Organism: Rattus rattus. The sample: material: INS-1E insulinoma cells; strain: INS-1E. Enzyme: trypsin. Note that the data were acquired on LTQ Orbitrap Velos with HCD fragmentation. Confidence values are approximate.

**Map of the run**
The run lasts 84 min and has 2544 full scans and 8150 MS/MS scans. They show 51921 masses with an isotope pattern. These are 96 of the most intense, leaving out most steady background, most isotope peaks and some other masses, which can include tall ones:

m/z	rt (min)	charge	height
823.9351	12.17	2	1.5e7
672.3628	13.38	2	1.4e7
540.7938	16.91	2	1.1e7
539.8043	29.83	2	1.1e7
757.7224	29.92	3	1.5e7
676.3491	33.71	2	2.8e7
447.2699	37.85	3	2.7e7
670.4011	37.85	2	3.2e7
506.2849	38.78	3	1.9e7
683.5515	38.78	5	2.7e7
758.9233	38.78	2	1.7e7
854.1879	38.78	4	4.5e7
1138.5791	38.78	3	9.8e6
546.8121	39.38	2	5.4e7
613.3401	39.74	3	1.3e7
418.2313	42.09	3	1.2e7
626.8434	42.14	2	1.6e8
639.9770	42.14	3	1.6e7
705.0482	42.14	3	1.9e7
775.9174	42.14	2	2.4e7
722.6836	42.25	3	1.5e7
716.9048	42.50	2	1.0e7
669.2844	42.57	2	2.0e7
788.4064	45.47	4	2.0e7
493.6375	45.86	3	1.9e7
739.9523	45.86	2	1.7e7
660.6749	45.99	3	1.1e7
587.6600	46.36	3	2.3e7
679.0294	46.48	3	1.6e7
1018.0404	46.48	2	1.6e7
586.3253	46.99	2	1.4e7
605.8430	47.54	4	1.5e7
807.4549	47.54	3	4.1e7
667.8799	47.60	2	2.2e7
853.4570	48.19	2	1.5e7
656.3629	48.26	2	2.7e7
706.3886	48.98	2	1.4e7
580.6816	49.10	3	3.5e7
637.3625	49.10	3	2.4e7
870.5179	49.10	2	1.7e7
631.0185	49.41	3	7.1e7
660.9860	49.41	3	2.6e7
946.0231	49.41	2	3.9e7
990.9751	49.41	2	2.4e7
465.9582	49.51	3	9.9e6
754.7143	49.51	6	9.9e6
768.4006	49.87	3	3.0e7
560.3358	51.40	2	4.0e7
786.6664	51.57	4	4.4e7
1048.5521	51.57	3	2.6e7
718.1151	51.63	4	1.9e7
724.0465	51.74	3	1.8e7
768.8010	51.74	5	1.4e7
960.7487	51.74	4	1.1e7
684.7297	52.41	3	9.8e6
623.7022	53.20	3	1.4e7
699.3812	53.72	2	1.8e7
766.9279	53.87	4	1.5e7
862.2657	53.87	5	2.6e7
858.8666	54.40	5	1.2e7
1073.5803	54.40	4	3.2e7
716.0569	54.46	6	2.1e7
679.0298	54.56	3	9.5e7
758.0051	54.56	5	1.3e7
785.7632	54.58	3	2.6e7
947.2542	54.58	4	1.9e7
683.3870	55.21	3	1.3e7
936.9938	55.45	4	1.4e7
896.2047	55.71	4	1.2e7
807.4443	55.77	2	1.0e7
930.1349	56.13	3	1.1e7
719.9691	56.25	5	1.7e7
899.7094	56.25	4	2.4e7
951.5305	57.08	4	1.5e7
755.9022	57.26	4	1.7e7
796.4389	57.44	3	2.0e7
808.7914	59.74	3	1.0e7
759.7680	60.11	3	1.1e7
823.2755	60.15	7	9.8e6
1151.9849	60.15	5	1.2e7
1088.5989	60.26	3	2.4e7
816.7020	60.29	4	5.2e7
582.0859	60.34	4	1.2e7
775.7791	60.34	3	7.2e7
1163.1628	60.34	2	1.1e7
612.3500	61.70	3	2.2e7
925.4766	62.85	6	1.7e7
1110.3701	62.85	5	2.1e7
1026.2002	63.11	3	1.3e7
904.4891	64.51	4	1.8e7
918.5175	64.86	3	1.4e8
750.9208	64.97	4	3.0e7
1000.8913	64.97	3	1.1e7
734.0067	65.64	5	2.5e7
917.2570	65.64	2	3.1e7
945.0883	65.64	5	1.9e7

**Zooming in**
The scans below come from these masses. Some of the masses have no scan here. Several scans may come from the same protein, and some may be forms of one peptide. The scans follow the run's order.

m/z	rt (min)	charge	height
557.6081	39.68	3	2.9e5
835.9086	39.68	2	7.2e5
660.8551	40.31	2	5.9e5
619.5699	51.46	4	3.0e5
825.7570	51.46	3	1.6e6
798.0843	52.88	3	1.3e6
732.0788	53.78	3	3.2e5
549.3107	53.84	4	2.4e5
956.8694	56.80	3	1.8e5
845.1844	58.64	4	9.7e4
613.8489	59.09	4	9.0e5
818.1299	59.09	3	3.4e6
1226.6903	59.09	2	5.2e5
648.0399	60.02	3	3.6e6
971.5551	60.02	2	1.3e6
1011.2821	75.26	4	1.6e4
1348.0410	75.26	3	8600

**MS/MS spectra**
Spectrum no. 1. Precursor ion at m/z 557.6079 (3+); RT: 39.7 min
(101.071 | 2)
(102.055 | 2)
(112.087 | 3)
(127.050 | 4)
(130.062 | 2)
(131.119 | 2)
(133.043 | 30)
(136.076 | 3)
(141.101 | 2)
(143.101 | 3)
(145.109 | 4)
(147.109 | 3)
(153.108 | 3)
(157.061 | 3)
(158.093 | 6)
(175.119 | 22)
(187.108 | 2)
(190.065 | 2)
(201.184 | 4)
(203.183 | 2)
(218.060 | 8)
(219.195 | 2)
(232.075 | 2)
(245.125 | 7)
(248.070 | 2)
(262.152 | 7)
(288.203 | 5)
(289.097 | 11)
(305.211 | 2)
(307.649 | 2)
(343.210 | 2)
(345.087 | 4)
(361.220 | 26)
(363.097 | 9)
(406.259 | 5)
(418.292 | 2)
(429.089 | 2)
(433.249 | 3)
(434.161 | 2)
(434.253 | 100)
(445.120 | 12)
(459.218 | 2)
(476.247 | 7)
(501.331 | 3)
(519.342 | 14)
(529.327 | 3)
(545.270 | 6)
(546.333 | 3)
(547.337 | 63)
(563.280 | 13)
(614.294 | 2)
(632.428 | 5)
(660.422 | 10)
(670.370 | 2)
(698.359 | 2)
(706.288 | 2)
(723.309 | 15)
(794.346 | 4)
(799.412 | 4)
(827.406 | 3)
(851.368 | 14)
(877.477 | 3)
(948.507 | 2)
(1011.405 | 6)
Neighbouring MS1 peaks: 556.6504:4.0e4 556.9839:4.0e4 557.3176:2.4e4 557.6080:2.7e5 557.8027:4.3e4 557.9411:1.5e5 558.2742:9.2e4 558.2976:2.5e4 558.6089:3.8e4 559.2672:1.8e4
Peak annotations: 102.055 -> immonium E | 112.087 -> immonium R-NH3 | 133.043 -> immonium C(cam) | 158.093 -> y1-NH3 | 175.119 -> y1 | 187.108 -> internal VS | 190.065 -> internal C[Carbamidomethyl]G-CO | 218.060 -> internal C[Carbamidomethyl]G | 232.075 -> internal AC[Carbamidomethyl] | 245.125 -> y2-NH3 | 248.070 -> internal C[Carbamidomethyl]S | 262.152 -> y2 | 289.097 -> internal C[Carbamidomethyl]GA | 305.211 -> whole tag | 343.210 -> y3-H2O | 345.087 -> internal C[Carbamidomethyl]SD-H2O | 361.220 -> y3 | 363.097 -> internal C[Carbamidomethyl]SD | 406.259 -> a1 | 434.253 -> b1 | 459.218 -> y4-NH3 | 476.247 -> y4 | 519.342 -> a2 | 529.327 -> b2-H2O | 545.270 -> y5-H2O | 547.337 -> b2 | 563.280 -> y5 | 632.428 -> a3 | 660.422 -> b3 | 706.288 -> y6-NH3 | 723.309 -> y6 | 794.346 -> y7 | 851.368 -> y8 | 877.477 -> b5 | 948.507 -> b6 | 1011.405 -> y9
Candidates:
#1 [iTRAQ8plex]-ELIC[Carbamidomethyl]GAC[Carbamidomethyl]SDVSR: 0.99

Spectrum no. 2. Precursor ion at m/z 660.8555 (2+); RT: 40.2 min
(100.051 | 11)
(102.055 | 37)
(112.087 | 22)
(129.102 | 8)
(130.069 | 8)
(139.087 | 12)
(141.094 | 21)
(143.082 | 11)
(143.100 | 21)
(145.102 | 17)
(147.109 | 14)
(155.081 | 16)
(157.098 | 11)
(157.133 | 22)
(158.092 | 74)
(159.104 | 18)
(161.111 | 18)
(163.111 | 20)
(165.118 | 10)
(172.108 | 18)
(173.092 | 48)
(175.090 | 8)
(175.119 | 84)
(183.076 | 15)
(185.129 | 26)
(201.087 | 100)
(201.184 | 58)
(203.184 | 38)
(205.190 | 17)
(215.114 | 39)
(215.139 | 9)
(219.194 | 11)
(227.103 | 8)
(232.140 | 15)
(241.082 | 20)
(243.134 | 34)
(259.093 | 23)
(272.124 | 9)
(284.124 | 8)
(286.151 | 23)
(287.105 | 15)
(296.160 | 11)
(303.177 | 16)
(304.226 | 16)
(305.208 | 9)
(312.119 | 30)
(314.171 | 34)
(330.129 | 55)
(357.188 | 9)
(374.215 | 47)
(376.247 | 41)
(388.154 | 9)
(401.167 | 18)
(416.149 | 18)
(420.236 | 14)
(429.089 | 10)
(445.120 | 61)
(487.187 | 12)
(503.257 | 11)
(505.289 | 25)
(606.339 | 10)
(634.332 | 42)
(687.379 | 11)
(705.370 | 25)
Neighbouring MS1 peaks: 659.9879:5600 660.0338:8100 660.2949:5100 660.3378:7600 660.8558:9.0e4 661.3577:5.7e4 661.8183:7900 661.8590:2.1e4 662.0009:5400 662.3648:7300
Peak annotations: 102.055 -> immonium E | 112.087 -> immonium R-NH3 | 158.092 -> y1-NH3 | 175.119 -> y1 | 215.114 -> y2-NH3 | 232.140 -> y2 | 272.124 -> internal EAA | 286.151 -> y3-NH3 | 296.160 -> internal EAL-H2O | 303.177 -> y3 | 305.208 -> whole tag | 312.119 -> internal EEA-H2O | 314.171 -> internal EAL | 330.129 -> internal EEA | 357.188 -> y4-NH3 | 374.215 -> y4 | 376.247 -> b1 | 503.257 -> y5 | 505.289 -> b2 | 606.339 -> a3 | 634.332 -> b3 | 687.379 -> y7 | 705.370 -> b4
Candidates:
#1 [iTRAQ8plex]-AEEALEAAGR: 0.99

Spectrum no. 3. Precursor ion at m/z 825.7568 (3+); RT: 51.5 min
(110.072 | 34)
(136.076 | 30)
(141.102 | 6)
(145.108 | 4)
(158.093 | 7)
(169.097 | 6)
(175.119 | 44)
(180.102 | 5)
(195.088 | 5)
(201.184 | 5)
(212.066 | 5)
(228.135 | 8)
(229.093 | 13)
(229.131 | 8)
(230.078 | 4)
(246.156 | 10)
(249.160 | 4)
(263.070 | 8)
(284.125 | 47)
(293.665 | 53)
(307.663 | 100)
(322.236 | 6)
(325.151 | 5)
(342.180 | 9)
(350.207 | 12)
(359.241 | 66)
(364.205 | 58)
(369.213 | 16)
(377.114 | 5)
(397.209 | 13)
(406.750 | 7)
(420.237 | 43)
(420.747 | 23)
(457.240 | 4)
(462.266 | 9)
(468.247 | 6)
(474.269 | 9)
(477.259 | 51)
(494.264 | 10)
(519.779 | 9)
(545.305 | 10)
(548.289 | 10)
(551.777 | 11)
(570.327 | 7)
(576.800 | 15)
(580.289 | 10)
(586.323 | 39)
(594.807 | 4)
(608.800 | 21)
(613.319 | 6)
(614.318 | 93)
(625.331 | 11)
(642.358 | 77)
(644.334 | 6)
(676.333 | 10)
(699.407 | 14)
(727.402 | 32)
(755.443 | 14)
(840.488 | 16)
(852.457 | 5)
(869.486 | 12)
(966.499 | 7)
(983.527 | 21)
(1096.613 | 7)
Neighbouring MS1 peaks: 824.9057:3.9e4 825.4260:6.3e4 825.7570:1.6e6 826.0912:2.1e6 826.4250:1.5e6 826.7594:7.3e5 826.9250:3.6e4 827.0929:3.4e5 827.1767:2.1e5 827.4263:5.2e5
Peak annotations: 110.072 -> immonium H | 136.076 -> immonium Y | 141.102 -> internal PA-CO | 158.093 -> y1-NH3 | 169.097 -> internal PA | 175.119 -> y1 | 195.088 -> internal GH | 228.135 -> internal IN | 229.093 -> internal NN | 229.131 -> y2-NH3 | 230.078 -> internal DGG | 246.156 -> y2 | 263.070 -> internal M[Oxidation]D | 284.125 -> internal PAD | 307.663 -> b3++ | 342.180 -> internal INN | 359.241 -> y3 | 364.205 -> b4++ | 369.213 -> y7-H2O++ | 377.114 -> internal M[Oxidation]DGG | 397.209 -> internal LPAD | 420.237 -> b1 | 420.747 -> b5++ | 457.240 -> y4-NH3 | 468.247 -> internal PADIA | 474.269 -> y4 | 477.259 -> b2 | 494.264 -> b6++ | 545.305 -> y5 | 551.777 -> b7++ | 580.289 -> b8++ | 586.323 -> a3 | 608.800 -> b9++ | 614.318 -> b3 | 625.331 -> y6-NH3 | 642.358 -> y6 | 699.407 -> a4 | 727.402 -> b4 | 755.443 -> y7 | 840.488 -> b5 | 852.457 -> y8-NH3 | 869.486 -> y8 | 966.499 -> y9-NH3 | 983.527 -> y9 | 1096.613 -> y10
Candidates:
#1 [iTRAQ8plex]-DGHLLM[Oxidation]DGGYINNLPADIAR: 0.99

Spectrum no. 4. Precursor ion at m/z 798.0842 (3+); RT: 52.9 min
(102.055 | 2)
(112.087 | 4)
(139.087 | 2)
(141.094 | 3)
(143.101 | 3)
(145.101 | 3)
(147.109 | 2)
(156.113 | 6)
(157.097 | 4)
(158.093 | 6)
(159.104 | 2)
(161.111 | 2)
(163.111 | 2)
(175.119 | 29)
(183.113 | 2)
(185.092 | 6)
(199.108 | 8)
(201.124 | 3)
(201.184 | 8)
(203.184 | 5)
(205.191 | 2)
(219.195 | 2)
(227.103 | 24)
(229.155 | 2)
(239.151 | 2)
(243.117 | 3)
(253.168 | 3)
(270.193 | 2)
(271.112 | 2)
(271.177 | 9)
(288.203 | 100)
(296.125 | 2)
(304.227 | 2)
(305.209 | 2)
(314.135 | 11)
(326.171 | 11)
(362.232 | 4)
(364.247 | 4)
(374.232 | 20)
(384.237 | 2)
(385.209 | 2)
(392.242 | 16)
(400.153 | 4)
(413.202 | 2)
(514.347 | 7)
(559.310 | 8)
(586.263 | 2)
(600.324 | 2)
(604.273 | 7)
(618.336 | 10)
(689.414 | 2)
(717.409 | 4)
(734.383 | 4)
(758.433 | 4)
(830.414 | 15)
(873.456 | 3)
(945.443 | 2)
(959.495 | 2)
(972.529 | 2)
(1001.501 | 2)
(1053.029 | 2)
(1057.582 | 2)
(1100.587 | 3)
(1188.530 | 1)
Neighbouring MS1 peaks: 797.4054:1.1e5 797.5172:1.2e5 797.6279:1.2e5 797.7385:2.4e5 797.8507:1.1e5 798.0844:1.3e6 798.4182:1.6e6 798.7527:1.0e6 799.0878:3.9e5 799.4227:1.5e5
Peak annotations: 102.055 -> immonium E | 112.087 -> immonium R-NH3 | 158.093 -> y1-NH3 | 175.119 -> y1 | 183.113 -> internal LS-H2O | 199.108 -> internal PE-CO | 201.124 -> internal LS | 227.103 -> internal PE | 270.193 -> y2-H2O | 271.177 -> y2-NH3 | 288.203 -> y2 | 305.209 -> whole tag | 326.171 -> internal PEV | 364.247 -> a1 | 384.237 -> internal GAVR | 392.242 -> b1 | 559.310 -> y9++ | 600.324 -> b3-H2O | 604.273 -> y4-NH3 | 618.336 -> b3 | 689.414 -> a4 | 717.409 -> b4 | 734.383 -> y5 | 873.456 -> y6-NH3 | 972.529 -> y7-NH3 | 1053.029 -> b17++ | 1100.587 -> y9-NH3
Candidates:
#1 [iTRAQ8plex]-SPEVLSGGEDGAVRLW[Dioxidation]DLR: 0.40
#2 anything else: 0.60

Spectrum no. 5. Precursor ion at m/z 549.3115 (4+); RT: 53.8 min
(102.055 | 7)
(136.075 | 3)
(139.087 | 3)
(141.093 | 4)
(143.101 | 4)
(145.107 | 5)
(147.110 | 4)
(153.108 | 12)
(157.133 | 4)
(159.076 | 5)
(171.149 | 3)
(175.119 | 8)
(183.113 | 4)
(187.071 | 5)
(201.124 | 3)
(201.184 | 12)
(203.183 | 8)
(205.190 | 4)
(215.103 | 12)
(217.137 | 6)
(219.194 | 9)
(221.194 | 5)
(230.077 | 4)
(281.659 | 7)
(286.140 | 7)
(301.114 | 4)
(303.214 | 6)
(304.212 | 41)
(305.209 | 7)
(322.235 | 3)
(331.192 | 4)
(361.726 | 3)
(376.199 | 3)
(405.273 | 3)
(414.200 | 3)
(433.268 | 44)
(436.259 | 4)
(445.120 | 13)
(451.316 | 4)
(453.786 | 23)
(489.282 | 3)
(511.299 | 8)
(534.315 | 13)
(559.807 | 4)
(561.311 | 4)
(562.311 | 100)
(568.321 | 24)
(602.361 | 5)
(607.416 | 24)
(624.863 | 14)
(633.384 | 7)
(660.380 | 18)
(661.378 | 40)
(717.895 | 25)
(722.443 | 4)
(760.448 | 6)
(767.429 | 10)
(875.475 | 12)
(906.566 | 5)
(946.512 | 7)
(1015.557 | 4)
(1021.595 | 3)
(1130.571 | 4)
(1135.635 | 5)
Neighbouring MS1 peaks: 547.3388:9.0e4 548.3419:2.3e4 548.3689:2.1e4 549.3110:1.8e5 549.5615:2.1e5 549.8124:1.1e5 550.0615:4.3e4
Peak annotations: 102.055 -> immonium E | 159.076 -> internal DA-CO | 175.119 -> y1 | 187.071 -> internal DA | 215.103 -> internal VD | 230.077 -> internal ND | 286.140 -> internal VDA | 301.114 -> internal NDA | 304.212 -> y2++ | 305.209 -> whole tag | 361.726 -> y3++ | 405.273 -> a1 | 414.200 -> internal DALN | 433.268 -> b1 | 453.786 -> y5++ | 511.299 -> y6++ | 534.315 -> a2 | 559.807 -> y7-NH3++ | 562.311 -> b2 | 568.321 -> y7++ | 607.416 -> y2 | 624.863 -> y8++ | 633.384 -> a3 | 660.380 -> y9++ | 661.378 -> b3 | 717.895 -> y10++ | 722.443 -> y3 | 760.448 -> b4 | 767.429 -> y11++ | 875.475 -> b5 | 906.566 -> y5 | 946.512 -> b6 | 1021.595 -> y6 | 1135.635 -> y7
Candidates:
#1 [iTRAQ8plex]-QEVVDALNDAIDK[iTRAQ8plex]R: 0.99

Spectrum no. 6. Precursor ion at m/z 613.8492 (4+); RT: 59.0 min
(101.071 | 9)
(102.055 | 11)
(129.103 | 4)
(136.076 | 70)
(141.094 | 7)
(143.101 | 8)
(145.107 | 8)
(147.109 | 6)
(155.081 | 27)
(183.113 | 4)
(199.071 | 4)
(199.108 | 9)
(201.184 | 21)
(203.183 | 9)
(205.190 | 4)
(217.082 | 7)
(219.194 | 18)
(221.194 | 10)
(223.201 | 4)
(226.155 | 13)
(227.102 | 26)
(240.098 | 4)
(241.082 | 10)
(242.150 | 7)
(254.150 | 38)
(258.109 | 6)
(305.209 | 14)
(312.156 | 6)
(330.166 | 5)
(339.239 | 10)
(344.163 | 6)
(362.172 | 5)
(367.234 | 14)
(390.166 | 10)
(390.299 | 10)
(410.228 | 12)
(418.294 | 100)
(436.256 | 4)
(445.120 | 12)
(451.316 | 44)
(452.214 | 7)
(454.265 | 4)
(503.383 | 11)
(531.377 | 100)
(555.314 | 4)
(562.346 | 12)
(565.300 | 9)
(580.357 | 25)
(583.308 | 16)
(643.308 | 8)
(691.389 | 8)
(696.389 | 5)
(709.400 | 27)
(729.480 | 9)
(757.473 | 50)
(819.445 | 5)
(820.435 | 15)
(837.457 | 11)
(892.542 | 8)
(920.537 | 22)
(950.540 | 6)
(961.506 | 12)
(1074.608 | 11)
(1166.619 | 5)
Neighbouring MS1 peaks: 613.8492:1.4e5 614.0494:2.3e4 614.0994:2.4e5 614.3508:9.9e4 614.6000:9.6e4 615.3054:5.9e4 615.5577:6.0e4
Peak annotations: 101.071 -> immonium Q | 102.055 -> immonium E | 136.076 -> immonium Y | 155.081 -> internal PG | 199.071 -> internal SE-H2O | 199.108 -> internal PE-CO | 217.082 -> internal SE | 227.102 -> internal PE | 240.098 -> internal QE-H2O | 242.150 -> internal IQ | 254.150 -> internal PGV | 258.109 -> internal QE | 305.209 -> whole tag | 312.156 -> internal LSE-H2O | 330.166 -> internal LSE | 367.234 -> internal PGVL | 390.166 -> internal PEY | 390.299 -> a1 | 410.228 -> y4-H2O++ | 418.294 -> b1 | 451.316 -> y1 | 454.265 -> internal PGVLS | 503.383 -> a2 | 531.377 -> b2 | 562.346 -> y2-H2O | 580.357 -> y2 | 583.308 -> internal PGVLSE | 643.308 -> internal PEYPGV | 691.389 -> y3-H2O | 709.400 -> y3 | 729.480 -> a4 | 757.473 -> b4 | 819.445 -> y4-H2O | 820.435 -> y4-NH3 | 837.457 -> y4 | 892.542 -> a5 | 920.537 -> b5 | 950.540 -> y5 | 961.506 -> y14++ | 1074.608 -> b7 | 1166.619 -> y7
Candidates:
#1 [iTRAQ8plex]-LLPEYPGVLSEIQEEK[iTRAQ8plex]: 0.99

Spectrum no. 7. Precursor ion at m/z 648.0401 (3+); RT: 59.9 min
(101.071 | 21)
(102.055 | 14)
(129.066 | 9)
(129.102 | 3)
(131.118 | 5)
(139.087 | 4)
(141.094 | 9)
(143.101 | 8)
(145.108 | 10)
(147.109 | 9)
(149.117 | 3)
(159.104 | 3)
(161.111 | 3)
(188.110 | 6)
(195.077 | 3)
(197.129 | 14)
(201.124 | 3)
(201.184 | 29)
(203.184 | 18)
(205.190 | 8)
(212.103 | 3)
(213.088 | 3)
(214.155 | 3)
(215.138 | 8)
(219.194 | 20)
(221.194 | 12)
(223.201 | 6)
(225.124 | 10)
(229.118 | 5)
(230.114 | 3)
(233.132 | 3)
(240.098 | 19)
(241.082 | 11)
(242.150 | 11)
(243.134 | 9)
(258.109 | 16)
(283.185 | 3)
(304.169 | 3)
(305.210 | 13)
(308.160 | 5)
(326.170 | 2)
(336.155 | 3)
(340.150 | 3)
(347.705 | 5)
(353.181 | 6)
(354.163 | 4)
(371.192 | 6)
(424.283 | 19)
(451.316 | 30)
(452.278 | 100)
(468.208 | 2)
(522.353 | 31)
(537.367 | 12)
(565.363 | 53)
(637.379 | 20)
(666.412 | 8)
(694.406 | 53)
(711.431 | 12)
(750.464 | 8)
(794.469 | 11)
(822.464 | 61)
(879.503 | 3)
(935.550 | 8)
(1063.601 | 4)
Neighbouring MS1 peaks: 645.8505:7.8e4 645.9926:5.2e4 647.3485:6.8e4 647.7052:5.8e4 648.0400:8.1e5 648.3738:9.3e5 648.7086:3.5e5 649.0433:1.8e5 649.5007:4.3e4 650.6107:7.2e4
Peak annotations: 101.071 -> immonium Q | 102.055 -> immonium E | 201.124 -> internal LD-CO | 214.155 -> internal QL-CO | 215.138 -> internal LE-CO | 225.124 -> internal LE-H2O | 229.118 -> internal LD | 230.114 -> internal EQ-CO | 240.098 -> internal EQ-H2O | 242.150 -> internal QL | 243.134 -> internal LE | 258.109 -> internal EQ | 305.210 -> whole tag | 353.181 -> internal LEQ-H2O | 371.192 -> internal LEQ | 424.283 -> a1 | 451.316 -> y1 | 452.278 -> b1 | 522.353 -> y2 | 537.367 -> a2 | 565.363 -> b2 | 637.379 -> y3 | 666.412 -> a3 | 694.406 -> b3 | 750.464 -> y4 | 794.469 -> a4 | 822.464 -> b4 | 879.503 -> y5 | 935.550 -> b5 | 1063.601 -> b6
Candidates:
#1 [iTRAQ8plex]-FLEQLQELDAK[iTRAQ8plex]: 0.99

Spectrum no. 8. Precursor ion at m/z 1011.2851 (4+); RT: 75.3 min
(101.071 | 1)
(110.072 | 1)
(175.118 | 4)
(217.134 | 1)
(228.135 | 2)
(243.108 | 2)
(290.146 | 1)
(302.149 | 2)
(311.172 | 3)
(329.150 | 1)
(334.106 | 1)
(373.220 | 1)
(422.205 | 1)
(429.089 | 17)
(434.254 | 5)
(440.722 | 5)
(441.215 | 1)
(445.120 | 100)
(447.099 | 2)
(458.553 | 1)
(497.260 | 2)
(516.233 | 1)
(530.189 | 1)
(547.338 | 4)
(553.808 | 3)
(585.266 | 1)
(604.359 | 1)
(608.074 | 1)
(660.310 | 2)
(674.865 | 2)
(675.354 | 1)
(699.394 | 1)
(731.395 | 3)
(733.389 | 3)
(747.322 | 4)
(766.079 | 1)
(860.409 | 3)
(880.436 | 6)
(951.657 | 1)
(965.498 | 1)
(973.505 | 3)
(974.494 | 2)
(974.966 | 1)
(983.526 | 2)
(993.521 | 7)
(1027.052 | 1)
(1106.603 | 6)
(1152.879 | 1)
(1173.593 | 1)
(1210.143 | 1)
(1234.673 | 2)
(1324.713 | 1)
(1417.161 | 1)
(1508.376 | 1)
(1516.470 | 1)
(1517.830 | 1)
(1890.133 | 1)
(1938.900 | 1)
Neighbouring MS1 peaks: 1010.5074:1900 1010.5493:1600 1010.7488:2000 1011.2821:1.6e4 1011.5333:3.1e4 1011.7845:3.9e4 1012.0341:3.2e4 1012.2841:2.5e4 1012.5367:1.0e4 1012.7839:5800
Peak annotations: 101.071 -> immonium Q | 110.072 -> immonium H | 175.118 -> y1 | 228.135 -> internal VGA | 290.146 -> y2 | 302.149 -> internal PFG | 329.150 -> internal QAE | 334.106 -> internal GEM[Oxidation] | 422.205 -> y8-NH3++ | 434.254 -> b1 | 516.233 -> y4 | 547.338 -> b2 | 585.266 -> y5-H2O | 604.359 -> b3 | 733.389 -> b4 | 747.322 -> y7 | 860.409 -> y8 | 880.436 -> b5 | 973.505 -> y9 | 974.494 -> y19-H2O++ | 983.526 -> y19++ | 993.521 -> b6 | 1027.052 -> y20++ | 1106.603 -> b7 | 1234.673 -> b8
Candidates:
#1 [iTRAQ8plex]-ELGEM[Oxidation]LLQNLTVQAESPFGVGALTHLLLSGSPEDR: 0.99

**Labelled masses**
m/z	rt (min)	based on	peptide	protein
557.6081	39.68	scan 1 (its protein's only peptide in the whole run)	[iTRAQ8plex]-ELIC[Carbamidomethyl]GAC[Carbamidomethyl]SDVSR	Mycbp2 (rests on one peptide)
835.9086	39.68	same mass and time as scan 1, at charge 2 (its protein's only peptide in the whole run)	[iTRAQ8plex]-ELIC[Carbamidomethyl]GAC[Carbamidomethyl]SDVSR	Mycbp2 (rests on one peptide)
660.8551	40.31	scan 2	[iTRAQ8plex]-AEEALEAAGR	Armc5
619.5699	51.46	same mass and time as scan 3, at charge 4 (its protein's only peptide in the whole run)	[iTRAQ8plex]-DGHLLM[Oxidation]DGGYINNLPADIAR	Pnpla6 (rests on one peptide)
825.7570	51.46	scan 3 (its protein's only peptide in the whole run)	[iTRAQ8plex]-DGHLLM[Oxidation]DGGYINNLPADIAR	Pnpla6 (rests on one peptide)
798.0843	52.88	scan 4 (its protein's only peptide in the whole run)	[iTRAQ8plex]-SPEVLSGGEDGAVRLW[Dioxidation]DLR (only a guess)	Thoc6, if the peptide is right (rests on one peptide)
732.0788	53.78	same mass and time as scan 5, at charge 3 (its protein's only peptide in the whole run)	[iTRAQ8plex]-QEVVDALNDAIDK[iTRAQ8plex]R	Lig4 (rests on one peptide)
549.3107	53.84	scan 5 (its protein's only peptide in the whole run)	[iTRAQ8plex]-QEVVDALNDAIDK[iTRAQ8plex]R	Lig4 (rests on one peptide)
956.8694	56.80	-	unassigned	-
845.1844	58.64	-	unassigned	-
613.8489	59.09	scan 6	[iTRAQ8plex]-LLPEYPGVLSEIQEEK[iTRAQ8plex]	Dhfr
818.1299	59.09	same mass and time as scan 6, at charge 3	[iTRAQ8plex]-LLPEYPGVLSEIQEEK[iTRAQ8plex]	Dhfr
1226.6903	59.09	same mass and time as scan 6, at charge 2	[iTRAQ8plex]-LLPEYPGVLSEIQEEK[iTRAQ8plex]	Dhfr
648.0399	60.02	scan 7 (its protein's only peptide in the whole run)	[iTRAQ8plex]-FLEQLQELDAK[iTRAQ8plex]	Vps52 (rests on one peptide)
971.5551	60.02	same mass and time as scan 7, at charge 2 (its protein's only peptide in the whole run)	[iTRAQ8plex]-FLEQLQELDAK[iTRAQ8plex]	Vps52 (rests on one peptide)
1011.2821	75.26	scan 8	[iTRAQ8plex]-ELGEM[Oxidation]LLQNLTVQAESPFGVGALTHLLLSGSPEDR	Armc5
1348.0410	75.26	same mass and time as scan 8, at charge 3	[iTRAQ8plex]-ELGEM[Oxidation]LLQNLTVQAESPFGVGALTHLLLSGSPEDR	Armc5

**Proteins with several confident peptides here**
- Scans 2 and 8: 2 peptides of Armadillo repeat-containing protein 5 (Armc5, Q5PQP9, Rattus norvegicus). These scans cover residues 617-651 and 829-838 of its 926 residues.